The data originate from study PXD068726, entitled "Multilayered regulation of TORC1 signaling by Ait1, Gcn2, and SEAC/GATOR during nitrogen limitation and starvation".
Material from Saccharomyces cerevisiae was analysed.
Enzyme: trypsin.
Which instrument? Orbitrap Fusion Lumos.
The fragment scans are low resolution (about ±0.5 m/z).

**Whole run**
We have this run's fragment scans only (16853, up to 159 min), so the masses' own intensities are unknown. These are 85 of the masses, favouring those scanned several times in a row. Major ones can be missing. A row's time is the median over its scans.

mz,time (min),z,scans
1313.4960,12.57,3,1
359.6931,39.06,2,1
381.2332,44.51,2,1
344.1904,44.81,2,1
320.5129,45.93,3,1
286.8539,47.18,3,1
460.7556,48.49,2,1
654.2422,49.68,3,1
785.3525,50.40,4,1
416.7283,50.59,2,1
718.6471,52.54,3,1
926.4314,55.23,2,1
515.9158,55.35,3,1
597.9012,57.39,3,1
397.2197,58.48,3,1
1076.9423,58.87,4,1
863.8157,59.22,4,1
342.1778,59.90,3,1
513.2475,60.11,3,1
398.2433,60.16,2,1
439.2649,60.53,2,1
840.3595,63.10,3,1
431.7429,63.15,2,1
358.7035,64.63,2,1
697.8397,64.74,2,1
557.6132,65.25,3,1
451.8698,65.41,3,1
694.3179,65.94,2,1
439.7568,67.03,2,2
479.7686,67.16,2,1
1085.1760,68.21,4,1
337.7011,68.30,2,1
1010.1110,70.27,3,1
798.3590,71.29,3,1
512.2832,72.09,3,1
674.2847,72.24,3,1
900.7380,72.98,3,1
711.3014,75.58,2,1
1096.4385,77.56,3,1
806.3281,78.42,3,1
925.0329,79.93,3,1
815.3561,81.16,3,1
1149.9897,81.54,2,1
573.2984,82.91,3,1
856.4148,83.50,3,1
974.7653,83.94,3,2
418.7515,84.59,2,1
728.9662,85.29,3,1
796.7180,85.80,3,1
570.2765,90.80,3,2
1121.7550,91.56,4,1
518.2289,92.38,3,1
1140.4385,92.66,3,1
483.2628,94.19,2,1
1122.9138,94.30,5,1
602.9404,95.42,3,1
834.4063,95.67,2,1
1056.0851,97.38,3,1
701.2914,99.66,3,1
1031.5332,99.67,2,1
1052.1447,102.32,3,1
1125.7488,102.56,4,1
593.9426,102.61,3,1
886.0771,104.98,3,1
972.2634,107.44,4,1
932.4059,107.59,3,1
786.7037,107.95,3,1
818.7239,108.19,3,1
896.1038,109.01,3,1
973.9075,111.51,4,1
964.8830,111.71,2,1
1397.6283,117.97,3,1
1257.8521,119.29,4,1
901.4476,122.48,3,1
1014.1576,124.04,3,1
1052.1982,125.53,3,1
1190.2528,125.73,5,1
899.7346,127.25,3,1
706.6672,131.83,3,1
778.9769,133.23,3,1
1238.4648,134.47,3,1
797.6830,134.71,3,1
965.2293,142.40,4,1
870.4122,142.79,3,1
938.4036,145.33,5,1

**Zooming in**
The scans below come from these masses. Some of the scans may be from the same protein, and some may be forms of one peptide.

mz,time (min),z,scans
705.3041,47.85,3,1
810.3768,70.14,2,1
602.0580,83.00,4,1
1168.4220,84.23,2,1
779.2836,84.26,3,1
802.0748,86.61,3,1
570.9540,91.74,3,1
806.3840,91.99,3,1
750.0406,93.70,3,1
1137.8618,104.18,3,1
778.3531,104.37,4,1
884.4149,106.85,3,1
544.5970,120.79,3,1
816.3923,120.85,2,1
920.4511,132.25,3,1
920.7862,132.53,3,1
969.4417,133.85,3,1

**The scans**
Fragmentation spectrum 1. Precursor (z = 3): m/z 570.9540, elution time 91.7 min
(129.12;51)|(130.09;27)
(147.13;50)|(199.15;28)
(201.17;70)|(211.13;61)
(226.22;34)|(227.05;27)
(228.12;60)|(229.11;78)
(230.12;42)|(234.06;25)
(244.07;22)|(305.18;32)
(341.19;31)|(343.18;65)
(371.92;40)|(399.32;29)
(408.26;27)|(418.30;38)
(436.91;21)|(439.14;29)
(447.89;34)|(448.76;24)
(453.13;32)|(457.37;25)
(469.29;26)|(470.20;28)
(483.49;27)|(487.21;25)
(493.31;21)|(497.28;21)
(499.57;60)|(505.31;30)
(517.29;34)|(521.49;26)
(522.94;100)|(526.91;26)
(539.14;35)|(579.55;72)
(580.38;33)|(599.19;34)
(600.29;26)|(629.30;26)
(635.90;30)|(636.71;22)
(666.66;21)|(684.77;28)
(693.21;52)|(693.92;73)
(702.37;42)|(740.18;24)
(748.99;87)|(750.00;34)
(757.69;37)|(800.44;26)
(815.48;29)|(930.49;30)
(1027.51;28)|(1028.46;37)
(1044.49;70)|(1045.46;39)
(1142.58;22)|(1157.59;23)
Identified fragments: 147.13 y1 | 505.31 y4 | 800.44 y6 | 457.37 y7²⁺ | 305.18 y7³⁺ | 1028.46 y8 | 1142.58 y9 | 684.77 y11²⁺ | 228.12 b2 | 343.18 b3 | 129.12 y1-H2O | 487.21 y4-H2O | 702.37 y6-H3PO4 | 815.48 y7-H3PO4 | 408.26 y7-H3PO4²⁺ | 930.49 y8-H3PO4 | 522.94 y9-H3PO4²⁺ | 1157.59 y10-H3PO4 | 579.55 y10-H3PO4²⁺ | 635.90 y11-H3PO4²⁺ | 439.14 b4-NH3
Putative peptide: VQDLINDLS[Phospho]KQETK (75%) / VQDLINDLSKQET[Phospho]K (20%)
From: Protein SNQ2 (SNQ2, P32568)

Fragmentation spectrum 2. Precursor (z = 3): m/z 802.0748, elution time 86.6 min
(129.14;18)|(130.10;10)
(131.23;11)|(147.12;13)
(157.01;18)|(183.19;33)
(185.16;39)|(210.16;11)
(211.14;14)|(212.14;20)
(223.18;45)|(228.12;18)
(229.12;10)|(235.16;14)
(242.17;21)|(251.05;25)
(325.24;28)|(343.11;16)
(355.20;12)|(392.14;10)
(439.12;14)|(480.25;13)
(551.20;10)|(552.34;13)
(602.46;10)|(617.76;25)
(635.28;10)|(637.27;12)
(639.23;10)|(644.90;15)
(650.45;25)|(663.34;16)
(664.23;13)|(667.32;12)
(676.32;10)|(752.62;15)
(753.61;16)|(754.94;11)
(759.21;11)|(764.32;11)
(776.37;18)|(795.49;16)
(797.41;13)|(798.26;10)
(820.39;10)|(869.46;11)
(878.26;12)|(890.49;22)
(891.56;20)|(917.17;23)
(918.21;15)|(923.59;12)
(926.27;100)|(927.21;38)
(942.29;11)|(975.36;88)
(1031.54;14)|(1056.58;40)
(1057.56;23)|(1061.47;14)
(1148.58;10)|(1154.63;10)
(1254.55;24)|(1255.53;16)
Identified fragments: 635.28 y6 | 890.49 y9 | 1154.63 y11 | 869.46 y16²⁺ | 975.36 y18²⁺ | 1031.54 y19²⁺ | 343.11 b4 | 667.32 b7 | 776.37 y8-NH3 | 1056.58 y11-H3PO4 | 228.12 b3-H2O | 797.41 b15-H2O²⁺ | 923.59 b19-H3PO4²⁺ | 926.27 y17²⁺ or y18-H3PO4²⁺
Putative peptide: GTSPIPNLNIDKPS[Phospho]PSASSASKR (85%)
From: Serine/threonine-protein phosphatase PP-Z2 (PPZ2, P33329)

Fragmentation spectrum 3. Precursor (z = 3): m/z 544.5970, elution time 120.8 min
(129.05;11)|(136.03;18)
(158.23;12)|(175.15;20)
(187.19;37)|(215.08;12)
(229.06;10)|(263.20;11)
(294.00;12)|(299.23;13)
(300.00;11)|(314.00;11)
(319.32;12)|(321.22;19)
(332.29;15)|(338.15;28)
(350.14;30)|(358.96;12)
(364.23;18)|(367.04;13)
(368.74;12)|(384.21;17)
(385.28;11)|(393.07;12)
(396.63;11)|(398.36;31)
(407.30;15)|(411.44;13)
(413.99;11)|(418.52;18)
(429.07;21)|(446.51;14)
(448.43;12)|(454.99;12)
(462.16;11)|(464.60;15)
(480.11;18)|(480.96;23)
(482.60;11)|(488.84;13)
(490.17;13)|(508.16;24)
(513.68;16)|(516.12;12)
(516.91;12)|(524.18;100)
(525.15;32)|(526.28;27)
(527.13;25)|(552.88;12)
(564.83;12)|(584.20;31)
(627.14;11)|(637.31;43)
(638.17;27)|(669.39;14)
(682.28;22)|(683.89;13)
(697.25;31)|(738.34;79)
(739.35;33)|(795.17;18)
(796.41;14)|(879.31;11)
Identified fragments: 175.15 y1 | 338.15 y2 | 524.18 y3 | 637.31 y4 | 319.32 y4²⁺ | 738.34 y5 | 682.28 b5 | 795.17 b6 | 398.36 b6²⁺ | 584.20 b5-H3PO4 | 697.25 b6-H3PO4 | 136.03 Y immonium | 525.15 y3 M+1 | 739.35 y5 M+1
Putative peptide: AYT[Phospho]HEIVTLWYR (99%)
From: Cyclin-dependent kinase 1 (CDC28, P00546)

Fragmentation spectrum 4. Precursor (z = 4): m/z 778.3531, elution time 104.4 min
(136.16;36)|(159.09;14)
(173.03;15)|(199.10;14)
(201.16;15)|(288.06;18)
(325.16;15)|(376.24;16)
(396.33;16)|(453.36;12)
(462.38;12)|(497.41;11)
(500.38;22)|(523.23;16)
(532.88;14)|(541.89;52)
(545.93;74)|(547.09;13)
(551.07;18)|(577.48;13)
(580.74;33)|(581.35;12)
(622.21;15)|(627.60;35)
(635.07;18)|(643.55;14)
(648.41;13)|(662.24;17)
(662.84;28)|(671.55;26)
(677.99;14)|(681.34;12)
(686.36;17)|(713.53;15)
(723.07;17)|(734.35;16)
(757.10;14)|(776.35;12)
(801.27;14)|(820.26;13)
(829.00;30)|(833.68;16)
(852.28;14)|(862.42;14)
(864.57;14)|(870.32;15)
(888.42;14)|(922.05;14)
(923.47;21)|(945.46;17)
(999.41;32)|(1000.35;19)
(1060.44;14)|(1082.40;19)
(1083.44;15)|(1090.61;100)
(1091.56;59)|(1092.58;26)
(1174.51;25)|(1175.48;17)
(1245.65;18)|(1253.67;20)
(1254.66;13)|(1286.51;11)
Identified fragments: 376.24 y3 | 523.23 y4 | 686.36 y5 | 801.27 y6 | 888.42 y7 | 945.46 y8 | 1060.44 y9 | 1174.51 y11 | 923.47 b7 | 671.55 b11²⁺ | 833.68 b14²⁺ | 820.26 b15-H3PO4²⁺ | 1245.65 y12 or b24-H3PO4²⁺ | 136.16 Y immonium | 1175.48 y11 M+1
Putative peptide: RRSDNT[Phospho]LPASYPLNAEAGGN[Deamidated]GSDYFSNR (85%)
From: Serine/threonine-protein phosphatase PP-Z2 (PPZ2, P33329)

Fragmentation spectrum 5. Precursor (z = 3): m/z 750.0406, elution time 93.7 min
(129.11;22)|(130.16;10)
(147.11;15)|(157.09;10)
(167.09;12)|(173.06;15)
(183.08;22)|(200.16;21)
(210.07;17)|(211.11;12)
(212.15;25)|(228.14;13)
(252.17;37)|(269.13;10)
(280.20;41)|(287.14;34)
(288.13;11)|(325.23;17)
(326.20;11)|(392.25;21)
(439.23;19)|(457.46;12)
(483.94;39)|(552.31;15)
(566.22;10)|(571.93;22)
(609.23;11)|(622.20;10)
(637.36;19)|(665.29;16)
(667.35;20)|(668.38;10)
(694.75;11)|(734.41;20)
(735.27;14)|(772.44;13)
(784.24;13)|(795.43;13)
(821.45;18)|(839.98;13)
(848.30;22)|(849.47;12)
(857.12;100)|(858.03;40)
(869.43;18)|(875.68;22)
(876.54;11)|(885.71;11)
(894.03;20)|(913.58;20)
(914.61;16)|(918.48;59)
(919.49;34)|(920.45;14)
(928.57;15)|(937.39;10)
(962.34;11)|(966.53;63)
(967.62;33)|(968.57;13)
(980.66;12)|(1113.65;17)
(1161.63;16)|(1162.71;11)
Identified fragments: 147.11 y1 | 392.25 y4 | 637.36 y7 | 734.41 y8 | 821.45 y9 | 918.48 y10 | 1161.63 y12 | 694.75 y14²⁺ | 857.12 y17²⁺ | 913.58 y18²⁺ | 962.34 y19²⁺ | 885.71 b17²⁺ | 129.11 y1-H2O | 228.14 b3-H3PO4 | 325.23 b4-H3PO4 | 919.49 y10 M+1 | 1162.71 y12 M+1
Putative peptide: GTS[Phospho]PIPNLNIDKPSPSASSASK (75%) / GT[Phospho]SPIPNLNIDKPSPSASSASK (20%)
From: Serine/threonine-protein phosphatase PP-Z2 (PPZ2, P33329)

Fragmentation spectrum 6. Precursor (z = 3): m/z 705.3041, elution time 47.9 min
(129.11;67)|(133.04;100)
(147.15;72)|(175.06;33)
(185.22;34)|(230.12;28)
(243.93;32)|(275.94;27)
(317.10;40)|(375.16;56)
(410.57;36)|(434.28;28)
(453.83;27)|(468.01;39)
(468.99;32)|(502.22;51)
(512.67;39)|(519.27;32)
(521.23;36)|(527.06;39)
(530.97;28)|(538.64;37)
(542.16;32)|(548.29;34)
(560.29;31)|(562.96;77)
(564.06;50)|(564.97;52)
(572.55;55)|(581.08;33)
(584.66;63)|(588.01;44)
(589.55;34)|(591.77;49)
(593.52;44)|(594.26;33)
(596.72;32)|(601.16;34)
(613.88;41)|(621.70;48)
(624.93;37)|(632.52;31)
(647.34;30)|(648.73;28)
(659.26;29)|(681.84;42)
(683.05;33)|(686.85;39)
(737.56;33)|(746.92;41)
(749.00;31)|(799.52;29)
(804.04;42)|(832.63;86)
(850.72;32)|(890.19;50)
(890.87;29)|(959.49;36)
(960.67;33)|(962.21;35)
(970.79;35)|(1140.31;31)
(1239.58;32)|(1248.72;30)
Identified fragments: 147.15 y1 | 375.16 y3 | 959.49 y8 | 530.97 y9²⁺ | 581.08 y10²⁺ | 1248.72 y11 | 624.93 y11²⁺ | 681.84 y12²⁺ | 804.04 y14²⁺ | 832.63 y15²⁺ | 890.19 y16²⁺ | 175.06 b2 | 527.06 b10²⁺ | 749.00 b14²⁺ | 129.11 y1-H2O
Putative peptide: SSC[Carbamidomethyl]DGDENSTTGERLENNK with an M+1 precursor (99%)
From: Protein MUK1 (MUK1, Q02866)

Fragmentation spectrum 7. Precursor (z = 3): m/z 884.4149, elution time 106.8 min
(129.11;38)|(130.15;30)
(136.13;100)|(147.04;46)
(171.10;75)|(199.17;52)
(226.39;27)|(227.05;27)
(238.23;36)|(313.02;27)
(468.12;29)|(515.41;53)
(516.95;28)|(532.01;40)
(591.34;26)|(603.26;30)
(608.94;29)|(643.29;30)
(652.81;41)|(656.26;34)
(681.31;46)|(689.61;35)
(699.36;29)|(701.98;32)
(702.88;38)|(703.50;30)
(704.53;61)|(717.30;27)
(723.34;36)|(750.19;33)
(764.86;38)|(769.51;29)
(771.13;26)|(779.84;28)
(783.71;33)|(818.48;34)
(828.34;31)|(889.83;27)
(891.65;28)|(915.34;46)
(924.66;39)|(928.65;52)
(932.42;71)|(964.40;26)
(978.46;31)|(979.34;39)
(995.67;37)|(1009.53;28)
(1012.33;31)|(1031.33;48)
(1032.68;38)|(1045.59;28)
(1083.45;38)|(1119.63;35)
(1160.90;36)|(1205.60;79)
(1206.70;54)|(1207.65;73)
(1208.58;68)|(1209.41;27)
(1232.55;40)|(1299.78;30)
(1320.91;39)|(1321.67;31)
Identified fragments: 147.04 y1 | 643.29 y5 | 608.94 y11²⁺ | 199.17 b2 | 313.02 b3 | 1207.65 b10 | 129.11 y1-H2O | 703.50 y7-H3PO4 | 932.42 y9-H3PO4 | 171.10 a2 | 136.13 Y immonium | 1208.58 b10 M+1
Putative peptide: VVNEDRPSFYLNSVNDTGS[Phospho]LTDK with an M+1 precursor (50%) / VVNEDRPSFYLNSVNDTGSLT[Phospho]DK with an M+1 precursor (40%) / VVNEDRPSFYLNSVNDT[Phospho]GSLTDK with an M+1 precursor (5%)
From: Uncharacterized protein YDR239C (YDR239C, Q03780)

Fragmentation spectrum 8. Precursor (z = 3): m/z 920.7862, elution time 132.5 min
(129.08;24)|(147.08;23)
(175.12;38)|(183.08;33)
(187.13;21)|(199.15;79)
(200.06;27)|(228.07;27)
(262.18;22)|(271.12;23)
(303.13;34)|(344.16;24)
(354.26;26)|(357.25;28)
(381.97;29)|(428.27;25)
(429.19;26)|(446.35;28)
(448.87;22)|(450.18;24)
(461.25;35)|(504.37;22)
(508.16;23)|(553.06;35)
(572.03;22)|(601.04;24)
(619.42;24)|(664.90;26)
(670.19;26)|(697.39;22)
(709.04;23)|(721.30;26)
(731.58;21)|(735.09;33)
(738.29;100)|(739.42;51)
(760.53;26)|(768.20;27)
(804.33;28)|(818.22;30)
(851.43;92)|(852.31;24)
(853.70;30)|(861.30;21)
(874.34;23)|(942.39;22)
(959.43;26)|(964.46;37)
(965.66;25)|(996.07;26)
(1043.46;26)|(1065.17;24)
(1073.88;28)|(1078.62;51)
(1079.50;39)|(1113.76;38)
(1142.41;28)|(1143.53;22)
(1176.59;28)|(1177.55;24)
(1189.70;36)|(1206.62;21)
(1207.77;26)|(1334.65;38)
Identified fragments: 175.12 y1 | 303.13 y2 | 450.18 y3 | 738.29 y6 | 851.43 y7 | 964.46 y8 | 1078.62 y9 | 1206.62 y10 | 1334.65 y11 | 721.30 y6-NH3 | 199.15 a2 | 739.42 y6 M+1 | 852.31 y7 M+1 | 1079.50 y9 M+1
Putative peptide: IISSANFNSNS[Phospho]PLQQNLLSNSFQR with an M+1 precursor (45%) / IISS[Phospho]ANFNSNSPLQQNLLSNSFQR with an M+1 precursor (20%) / IIS[Phospho]SANFNSNSPLQQNLLSNSFQR with an M+1 precursor (20%) / IISSANFNS[Phospho]NSPLQQNLLSNSFQR with an M+1 precursor (10%)
From: Nitrogen regulatory protein GLN3 (GLN3, P18494)

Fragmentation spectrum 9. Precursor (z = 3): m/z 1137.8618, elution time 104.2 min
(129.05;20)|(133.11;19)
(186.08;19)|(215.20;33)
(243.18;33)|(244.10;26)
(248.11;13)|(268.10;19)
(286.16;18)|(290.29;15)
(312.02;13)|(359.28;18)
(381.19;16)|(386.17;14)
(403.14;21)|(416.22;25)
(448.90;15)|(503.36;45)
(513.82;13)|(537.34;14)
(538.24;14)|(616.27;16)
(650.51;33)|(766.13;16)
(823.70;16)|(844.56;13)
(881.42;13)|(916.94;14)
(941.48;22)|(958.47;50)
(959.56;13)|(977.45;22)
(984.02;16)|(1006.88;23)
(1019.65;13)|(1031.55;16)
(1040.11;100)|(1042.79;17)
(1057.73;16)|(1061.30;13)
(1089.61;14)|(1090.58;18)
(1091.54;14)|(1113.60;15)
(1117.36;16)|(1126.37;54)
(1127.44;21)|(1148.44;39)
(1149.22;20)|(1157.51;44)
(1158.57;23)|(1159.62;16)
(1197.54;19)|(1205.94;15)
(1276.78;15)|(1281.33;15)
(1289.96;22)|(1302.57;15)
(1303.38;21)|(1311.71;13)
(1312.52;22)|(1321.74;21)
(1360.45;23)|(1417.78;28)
Identified fragments: 416.22 y4 | 503.36 y5 | 616.27 y6 | 844.56 y8 | 958.47 y9 | 1158.57 y11 | 823.70 y16²⁺ | 1148.44 y21²⁺ | 1197.54 y22²⁺ | 1312.52 y24²⁺ | 243.18 b2 | 403.14 b3 | 941.48 y9-NH3 | 1311.71 y25-H3PO4²⁺ | 977.45 b18-H3PO4²⁺ | 215.20 a2 | 1417.78 y14 or y26²⁺ | 959.56 y9 M+1 | 1159.62 y11 M+1
Putative peptide: IEC[Carbamidomethyl]SSNPDDPIRVTT[Phospho]PMGTTTVNNNISPSGR with an M+1 precursor (45%) / IEC[Carbamidomethyl]SS[Phospho]NPDDPIRVTTPMGTTTVNNNISPSGR with an M+1 precursor (20%) / IEC[Carbamidomethyl]S[Phospho]SNPDDPIRVTTPMGTTTVNNNISPSGR with an M+1 precursor (15%) / IEC[Carbamidomethyl]SSNPDDPIRVT[Phospho]TPMGTTTVNNNISPSGR with an M+1 precursor (10%)
From: Transcriptional regulatory protein SIN3 (SIN3, P22579)

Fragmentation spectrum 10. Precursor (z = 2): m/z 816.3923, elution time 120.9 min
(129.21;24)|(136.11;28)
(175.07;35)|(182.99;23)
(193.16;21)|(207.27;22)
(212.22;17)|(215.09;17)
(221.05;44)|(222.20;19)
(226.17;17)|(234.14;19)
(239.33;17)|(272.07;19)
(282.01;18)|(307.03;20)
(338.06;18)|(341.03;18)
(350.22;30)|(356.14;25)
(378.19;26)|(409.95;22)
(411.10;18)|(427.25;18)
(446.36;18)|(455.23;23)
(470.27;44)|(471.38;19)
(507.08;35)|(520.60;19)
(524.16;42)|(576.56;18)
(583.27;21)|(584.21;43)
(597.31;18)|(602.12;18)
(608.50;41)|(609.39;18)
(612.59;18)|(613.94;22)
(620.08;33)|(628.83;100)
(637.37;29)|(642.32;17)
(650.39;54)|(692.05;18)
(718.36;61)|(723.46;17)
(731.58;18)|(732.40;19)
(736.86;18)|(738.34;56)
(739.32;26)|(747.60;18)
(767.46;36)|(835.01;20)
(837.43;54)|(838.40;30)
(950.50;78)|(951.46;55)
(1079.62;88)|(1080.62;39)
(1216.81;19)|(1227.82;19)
The same neutral mass as scan 3, in a different charge state and at about the same time. The peaks in common include that scan's y1, y2, y3, y4 and y5.
Identified fragments: 175.07 y1 | 338.06 y2 | 524.16 y3 | 637.37 y4 | 738.34 y5 | 837.43 y6 | 950.50 y7 | 1079.62 y8 | 650.39 y10-H3PO4²⁺ | 455.23 b4-H3PO4 | 584.21 b5-H3PO4 | 767.46 parent-H3PO4²⁺ | 136.11 Y immonium | 739.32 y5 M+1 | 838.40 y6 M+1 | 951.46 y7 M+1 | 1080.62 y8 M+1
Putative peptide: AYT[Phospho]HEIVTLWYR (99%)
From: Cyclin-dependent kinase 1 (CDC28, P00546)

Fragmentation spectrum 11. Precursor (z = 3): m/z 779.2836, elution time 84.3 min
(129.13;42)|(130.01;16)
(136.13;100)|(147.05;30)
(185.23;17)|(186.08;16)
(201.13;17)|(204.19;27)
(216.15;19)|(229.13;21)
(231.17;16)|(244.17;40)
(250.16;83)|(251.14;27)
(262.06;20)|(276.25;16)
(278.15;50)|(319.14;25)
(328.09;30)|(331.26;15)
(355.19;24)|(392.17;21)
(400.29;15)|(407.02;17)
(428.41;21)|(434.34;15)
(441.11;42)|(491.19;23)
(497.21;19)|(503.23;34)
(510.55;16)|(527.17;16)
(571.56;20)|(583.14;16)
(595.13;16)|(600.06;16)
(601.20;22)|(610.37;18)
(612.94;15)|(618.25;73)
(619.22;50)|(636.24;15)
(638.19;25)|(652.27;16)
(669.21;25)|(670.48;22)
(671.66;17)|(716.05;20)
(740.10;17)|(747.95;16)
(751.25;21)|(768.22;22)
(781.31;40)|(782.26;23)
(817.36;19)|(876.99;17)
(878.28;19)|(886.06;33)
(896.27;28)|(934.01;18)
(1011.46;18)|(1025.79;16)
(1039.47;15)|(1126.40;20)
Identified fragments: 147.05 y1 | 204.19 y2 | 319.14 y3 | 601.20 y5 | 716.05 y6 | 612.94 y10²⁺ | 278.15 b2 | 441.11 b3 | 669.21 b5 | 768.22 b6 | 129.13 y1-H2O | 503.23 y5-H3PO4 | 583.14 y5-H2O | 618.25 y6-H3PO4 | 781.31 y7-H3PO4 | 896.27 y8-H3PO4 | 751.25 b6-NH3 | 250.16 a2 | 527.17 a4 | 136.13 Y immonium | 782.26 y7-H3PO4 M+1
Putative peptide: NYYNNVETNDDDYDS[Phospho]DDGK (99%)
From: SIT4-associating protein SAP190 (SAP190, P36123)

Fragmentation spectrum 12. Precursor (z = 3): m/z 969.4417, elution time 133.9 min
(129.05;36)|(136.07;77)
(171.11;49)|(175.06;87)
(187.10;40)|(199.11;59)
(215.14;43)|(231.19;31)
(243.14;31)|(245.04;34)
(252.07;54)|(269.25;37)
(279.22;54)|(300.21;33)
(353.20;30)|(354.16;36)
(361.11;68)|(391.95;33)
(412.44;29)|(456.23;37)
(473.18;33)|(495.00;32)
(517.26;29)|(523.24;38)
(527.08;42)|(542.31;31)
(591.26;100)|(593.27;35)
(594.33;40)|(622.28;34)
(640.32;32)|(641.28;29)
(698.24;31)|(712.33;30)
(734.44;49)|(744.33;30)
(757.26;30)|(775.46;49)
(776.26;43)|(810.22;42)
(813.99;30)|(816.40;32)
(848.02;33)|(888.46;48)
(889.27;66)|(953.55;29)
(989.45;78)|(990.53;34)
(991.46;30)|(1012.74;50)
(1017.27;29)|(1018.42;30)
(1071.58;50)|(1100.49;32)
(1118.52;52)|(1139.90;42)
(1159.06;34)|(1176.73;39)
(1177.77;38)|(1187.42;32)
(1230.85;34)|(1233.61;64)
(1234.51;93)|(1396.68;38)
Identified fragments: 175.06 y1 | 361.11 y3 | 591.26 y5 | 199.11 b2 | 1071.58 b11 | 989.45 y9-H3PO4 | 1118.52 y10-H3PO4 | 171.11 a2 | 300.21 a3 | 136.07 Y immonium
Putative peptide: VVEGLENDASGVELYDETLS[Phospho]DTESVR (98%)
From: SIT4-associating protein SAP190 (SAP190, P36123)

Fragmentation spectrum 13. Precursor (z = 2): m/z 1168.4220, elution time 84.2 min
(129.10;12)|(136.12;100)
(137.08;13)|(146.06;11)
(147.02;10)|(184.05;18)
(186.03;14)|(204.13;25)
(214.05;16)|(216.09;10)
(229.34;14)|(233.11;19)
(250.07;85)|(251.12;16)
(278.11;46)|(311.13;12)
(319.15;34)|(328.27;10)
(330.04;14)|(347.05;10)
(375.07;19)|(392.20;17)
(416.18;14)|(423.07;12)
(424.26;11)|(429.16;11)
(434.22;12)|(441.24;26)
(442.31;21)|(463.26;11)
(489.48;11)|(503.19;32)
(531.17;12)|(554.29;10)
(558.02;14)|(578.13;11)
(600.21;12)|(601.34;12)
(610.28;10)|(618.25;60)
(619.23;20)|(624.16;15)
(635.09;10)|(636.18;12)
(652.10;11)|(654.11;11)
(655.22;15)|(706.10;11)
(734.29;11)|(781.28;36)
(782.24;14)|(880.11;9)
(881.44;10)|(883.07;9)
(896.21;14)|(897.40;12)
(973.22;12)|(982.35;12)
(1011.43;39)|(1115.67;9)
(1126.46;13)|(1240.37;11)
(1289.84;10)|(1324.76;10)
Same neutral mass as scan 11, in a different charge state and at about the same time. Recurring here: that scan's b2, b3, y2 and y3.
Identified fragments: 204.13 y2 | 319.15 y3 | 434.22 y4 | 278.11 b2 | 441.24 b3 | 129.10 y1-H2O | 186.03 y2-H2O | 416.18 y4-H2O | 503.19 y5-H3PO4 | 618.25 y6-H3PO4 | 781.28 y7-H3PO4 | 896.21 y8-H3PO4 | 1011.43 y9-H3PO4 | 1126.46 y10-H3PO4 | 1240.37 y11-H3PO4 | 423.07 b3-H2O | 652.10 b5-NH3 | 250.07 a2 | 136.12 Y immonium | 619.23 y6-H3PO4 M+1 | 782.24 y7-H3PO4 M+1
Putative peptide: NYYNNVETNDDDYDS[Phospho]DDGK (99%)
From: SIT4-associating protein SAP190 (SAP190, P36123)

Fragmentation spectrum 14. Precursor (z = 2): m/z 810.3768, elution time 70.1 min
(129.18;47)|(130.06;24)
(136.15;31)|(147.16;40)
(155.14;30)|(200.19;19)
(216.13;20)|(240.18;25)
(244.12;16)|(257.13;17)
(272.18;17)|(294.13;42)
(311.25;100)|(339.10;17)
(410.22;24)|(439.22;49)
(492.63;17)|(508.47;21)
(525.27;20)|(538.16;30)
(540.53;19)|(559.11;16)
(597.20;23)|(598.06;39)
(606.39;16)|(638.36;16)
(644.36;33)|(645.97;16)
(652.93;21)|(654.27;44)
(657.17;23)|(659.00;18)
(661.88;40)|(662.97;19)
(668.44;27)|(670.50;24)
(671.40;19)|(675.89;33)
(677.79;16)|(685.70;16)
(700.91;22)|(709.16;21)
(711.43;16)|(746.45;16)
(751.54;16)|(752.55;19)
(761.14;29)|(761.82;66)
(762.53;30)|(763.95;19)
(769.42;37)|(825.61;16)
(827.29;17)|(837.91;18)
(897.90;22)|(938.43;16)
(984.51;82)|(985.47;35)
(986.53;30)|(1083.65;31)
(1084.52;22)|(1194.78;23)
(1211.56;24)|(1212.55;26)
Identified fragments: 147.16 y1 | 294.13 y2 | 525.27 y5 | 654.27 y6 | 769.42 y7 | 984.51 y9 | 1083.65 y10 | 1211.56 y11 | 606.39 y11²⁺ | 670.50 y12²⁺ | 129.18 y1-H2O | 311.25 b3-H3PO4 | 439.22 b4-H3PO4 | 538.16 b5-H3PO4 | 761.82 parent-H3PO4²⁺ | 985.47 y9 M+1
Putative peptide: S[Phospho]LQQVSKDESSGFK (99%)
From: Uncharacterized protein YDR239C (YDR239C, Q03780)

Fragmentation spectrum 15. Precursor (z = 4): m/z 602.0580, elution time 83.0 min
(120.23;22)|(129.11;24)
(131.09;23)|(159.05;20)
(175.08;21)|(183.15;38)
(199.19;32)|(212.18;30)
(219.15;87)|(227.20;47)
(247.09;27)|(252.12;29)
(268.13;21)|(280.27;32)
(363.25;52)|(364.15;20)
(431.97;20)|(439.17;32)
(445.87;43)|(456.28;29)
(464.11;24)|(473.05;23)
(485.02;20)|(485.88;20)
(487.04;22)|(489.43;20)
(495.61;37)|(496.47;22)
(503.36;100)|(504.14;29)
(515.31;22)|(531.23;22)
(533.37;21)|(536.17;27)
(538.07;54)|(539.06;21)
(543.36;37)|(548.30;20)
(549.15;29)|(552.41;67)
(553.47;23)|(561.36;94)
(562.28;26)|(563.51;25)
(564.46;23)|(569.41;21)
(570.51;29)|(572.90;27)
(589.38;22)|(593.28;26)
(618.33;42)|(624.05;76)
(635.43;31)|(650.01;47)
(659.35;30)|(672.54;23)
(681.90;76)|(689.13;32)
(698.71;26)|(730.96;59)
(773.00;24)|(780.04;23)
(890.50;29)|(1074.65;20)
Identified fragments: 175.08 y1 | 548.30 y5 | 635.43 y6 | 890.50 y9 | 445.87 y9²⁺ | 489.43 y10²⁺ | 1074.65 y11 | 538.07 y11²⁺ | 659.35 y13²⁺ | 773.00 y15²⁺ | 624.05 y18³⁺ | 159.05 b2 | 536.17 b5 | 531.23 y5-NH3 | 131.09 a2
Putative peptide: GTS[Phospho]PIPNLNIDKPSPSASSASKR with an M+1 precursor (90%)
From: Serine/threonine-protein phosphatase PP-Z2 (PPZ2, P33329)

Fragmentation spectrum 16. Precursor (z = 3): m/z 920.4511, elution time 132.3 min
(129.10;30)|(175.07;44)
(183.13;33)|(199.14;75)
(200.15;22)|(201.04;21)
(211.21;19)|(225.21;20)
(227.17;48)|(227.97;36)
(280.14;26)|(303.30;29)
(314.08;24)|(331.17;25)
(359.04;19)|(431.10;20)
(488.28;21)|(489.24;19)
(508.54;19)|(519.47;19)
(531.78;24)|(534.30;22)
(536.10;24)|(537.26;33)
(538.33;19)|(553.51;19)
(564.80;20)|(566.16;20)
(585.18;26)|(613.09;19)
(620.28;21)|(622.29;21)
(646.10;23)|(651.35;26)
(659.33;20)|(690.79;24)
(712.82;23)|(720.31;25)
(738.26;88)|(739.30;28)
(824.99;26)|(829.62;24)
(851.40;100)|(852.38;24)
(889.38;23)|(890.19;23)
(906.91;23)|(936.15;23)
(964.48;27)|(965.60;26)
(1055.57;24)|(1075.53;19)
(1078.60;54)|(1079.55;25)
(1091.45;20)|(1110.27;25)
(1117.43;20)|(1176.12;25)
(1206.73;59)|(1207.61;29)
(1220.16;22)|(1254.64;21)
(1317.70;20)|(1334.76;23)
Identified fragments: 175.07 y1 | 303.30 y2 | 537.26 y4 | 651.35 y5 | 738.26 y6 | 851.40 y7 | 964.48 y8 | 1078.60 y9 | 1206.73 y10 | 1334.76 y11 | 227.17 b2 | 314.08 b3 | 720.31 y6-H2O | 534.30 b5-H2O | 1117.43 b11-H3PO4 | 889.38 b16-H2O²⁺ | 1220.16 b22-H2O²⁺ | 199.14 a2 | 739.30 y6 M+1 | 852.38 y7 M+1 | 1079.55 y9 M+1 | 1207.61 y10 M+1
Putative peptide: IISS[Phospho]ANFNSNSPLQQNLLSNSFQR (35%) / IISSANFNSNS[Phospho]PLQQNLLSNSFQR (30%) / IIS[Phospho]SANFNSNSPLQQNLLSNSFQR (20%) / IISSANFNS[Phospho]NSPLQQNLLSNSFQR (15%)
From: Nitrogen regulatory protein GLN3 (GLN3, P18494)

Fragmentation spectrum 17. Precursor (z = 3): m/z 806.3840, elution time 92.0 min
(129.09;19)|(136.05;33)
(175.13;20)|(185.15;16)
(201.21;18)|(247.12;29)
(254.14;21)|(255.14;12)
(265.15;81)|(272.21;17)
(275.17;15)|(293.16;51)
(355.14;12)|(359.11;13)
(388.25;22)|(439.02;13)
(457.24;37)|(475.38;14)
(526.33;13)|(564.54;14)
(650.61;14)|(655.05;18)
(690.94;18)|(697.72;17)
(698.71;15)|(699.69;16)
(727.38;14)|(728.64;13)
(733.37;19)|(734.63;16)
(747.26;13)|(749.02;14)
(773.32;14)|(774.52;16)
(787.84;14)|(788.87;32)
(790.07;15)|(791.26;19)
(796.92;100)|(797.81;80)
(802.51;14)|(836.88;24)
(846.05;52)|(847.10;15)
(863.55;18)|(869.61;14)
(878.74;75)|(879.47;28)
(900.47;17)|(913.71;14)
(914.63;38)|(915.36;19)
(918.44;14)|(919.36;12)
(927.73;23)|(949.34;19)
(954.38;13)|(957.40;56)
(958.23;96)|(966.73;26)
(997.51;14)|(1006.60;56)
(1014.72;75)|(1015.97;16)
Identified fragments: 175.13 y1 | 272.21 y2 | 359.11 y3 | 733.37 y7 | 900.47 y8 | 655.05 y11²⁺ | 747.26 y13²⁺ | 846.05 y15²⁺ | 927.73 y16²⁺ | 1006.60 y18²⁺ | 293.16 b2 | 727.38 b6 | 254.14 y2-H2O | 802.51 y8-H3PO4 | 878.74 y16-H3PO4²⁺ | 957.40 y18-H3PO4²⁺ | 275.17 b2-H2O | 388.25 b3-H2O | 265.15 a2 | 796.92 y15-H3PO4²⁺ or y14²⁺ | 136.05 Y immonium
Putative peptide: EYLSAYPTLAHRDS[Phospho]SSSLSPR (60%) / EYLSAYPTLAHRDSSSS[Phospho]LSPR (10%) / EYLSAYPTLAHRDSSSSLS[Phospho]PR (10%) / EYLSAYPTLAHRDSSS[Phospho]SLSPR (10%)
From: Serine/threonine-protein phosphatase PP-Z2 (PPZ2, P33329)

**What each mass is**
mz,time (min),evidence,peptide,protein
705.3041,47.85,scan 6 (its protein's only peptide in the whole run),SSC[Carbamidomethyl]DGDENSTTGERLENNK with an M+1 precursor,MUK1 (rests on one peptide)
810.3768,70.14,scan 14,S[Phospho]LQQVSKDESSGFK,YDR239C
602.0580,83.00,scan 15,GTS[Phospho]PIPNLNIDKPSPSASSASKR with an M+1 precursor,PPZ2
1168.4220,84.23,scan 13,NYYNNVETNDDDYDS[Phospho]DDGK,SAP190
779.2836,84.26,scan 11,NYYNNVETNDDDYDS[Phospho]DDGK,SAP190
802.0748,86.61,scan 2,GTSPIPNLNIDKPS[Phospho]PSASSASKR,PPZ2
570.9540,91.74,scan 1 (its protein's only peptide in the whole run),VQDLINDLS[Phospho]KQETK (site uncertain),SNQ2 (rests on one peptide)
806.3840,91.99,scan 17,EYLSAYPTLAHRDS[Phospho]SSSLSPR (site uncertain),PPZ2
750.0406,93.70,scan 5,GTS[Phospho]PIPNLNIDKPSPSASSASK (site uncertain),PPZ2
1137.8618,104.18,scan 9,IEC[Carbamidomethyl]SSNPDDPIRVTT[Phospho]PMGTTTVNNNISPSGR with an M+1 precursor (site uncertain),SIN3
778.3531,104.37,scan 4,RRSDNT[Phospho]LPASYPLNAEAGGN[Deamidated]GSDYFSNR,PPZ2
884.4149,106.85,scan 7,VVNEDRPSFYLNSVNDTGS[Phospho]LTDK with an M+1 precursor (site uncertain),YDR239C
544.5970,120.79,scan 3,AYT[Phospho]HEIVTLWYR,CDC28
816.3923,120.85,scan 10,AYT[Phospho]HEIVTLWYR,CDC28
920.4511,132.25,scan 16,IISS[Phospho]ANFNSNSPLQQNLLSNSFQR (site uncertain),GLN3
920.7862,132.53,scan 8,IISSANFNSNS[Phospho]PLQQNLLSNSFQR with an M+1 precursor (site uncertain),GLN3
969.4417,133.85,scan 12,VVEGLENDASGVELYDETLS[Phospho]DTESVR,SAP190

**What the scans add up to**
- Scans 2, 4, 5, 15 and 17: 4 peptides of Serine/threonine-protein phosphatase PP-Z2 (PPZ2, P33329). These scans cover residues 222-249 and 297-340 of its 710 residues.
- Scans 7 and 14: 2 peptides of Uncharacterized protein YDR239C (YDR239C, Q03780). These scans cover residues 313-326 and 416-438 of its 787 residues.
- Scans 11, 12 and 13: 2 peptides of SIT4-associating protein SAP190 (SAP190, P36123). These scans cover residues 585-610 and 843-861 of its 1033 residues.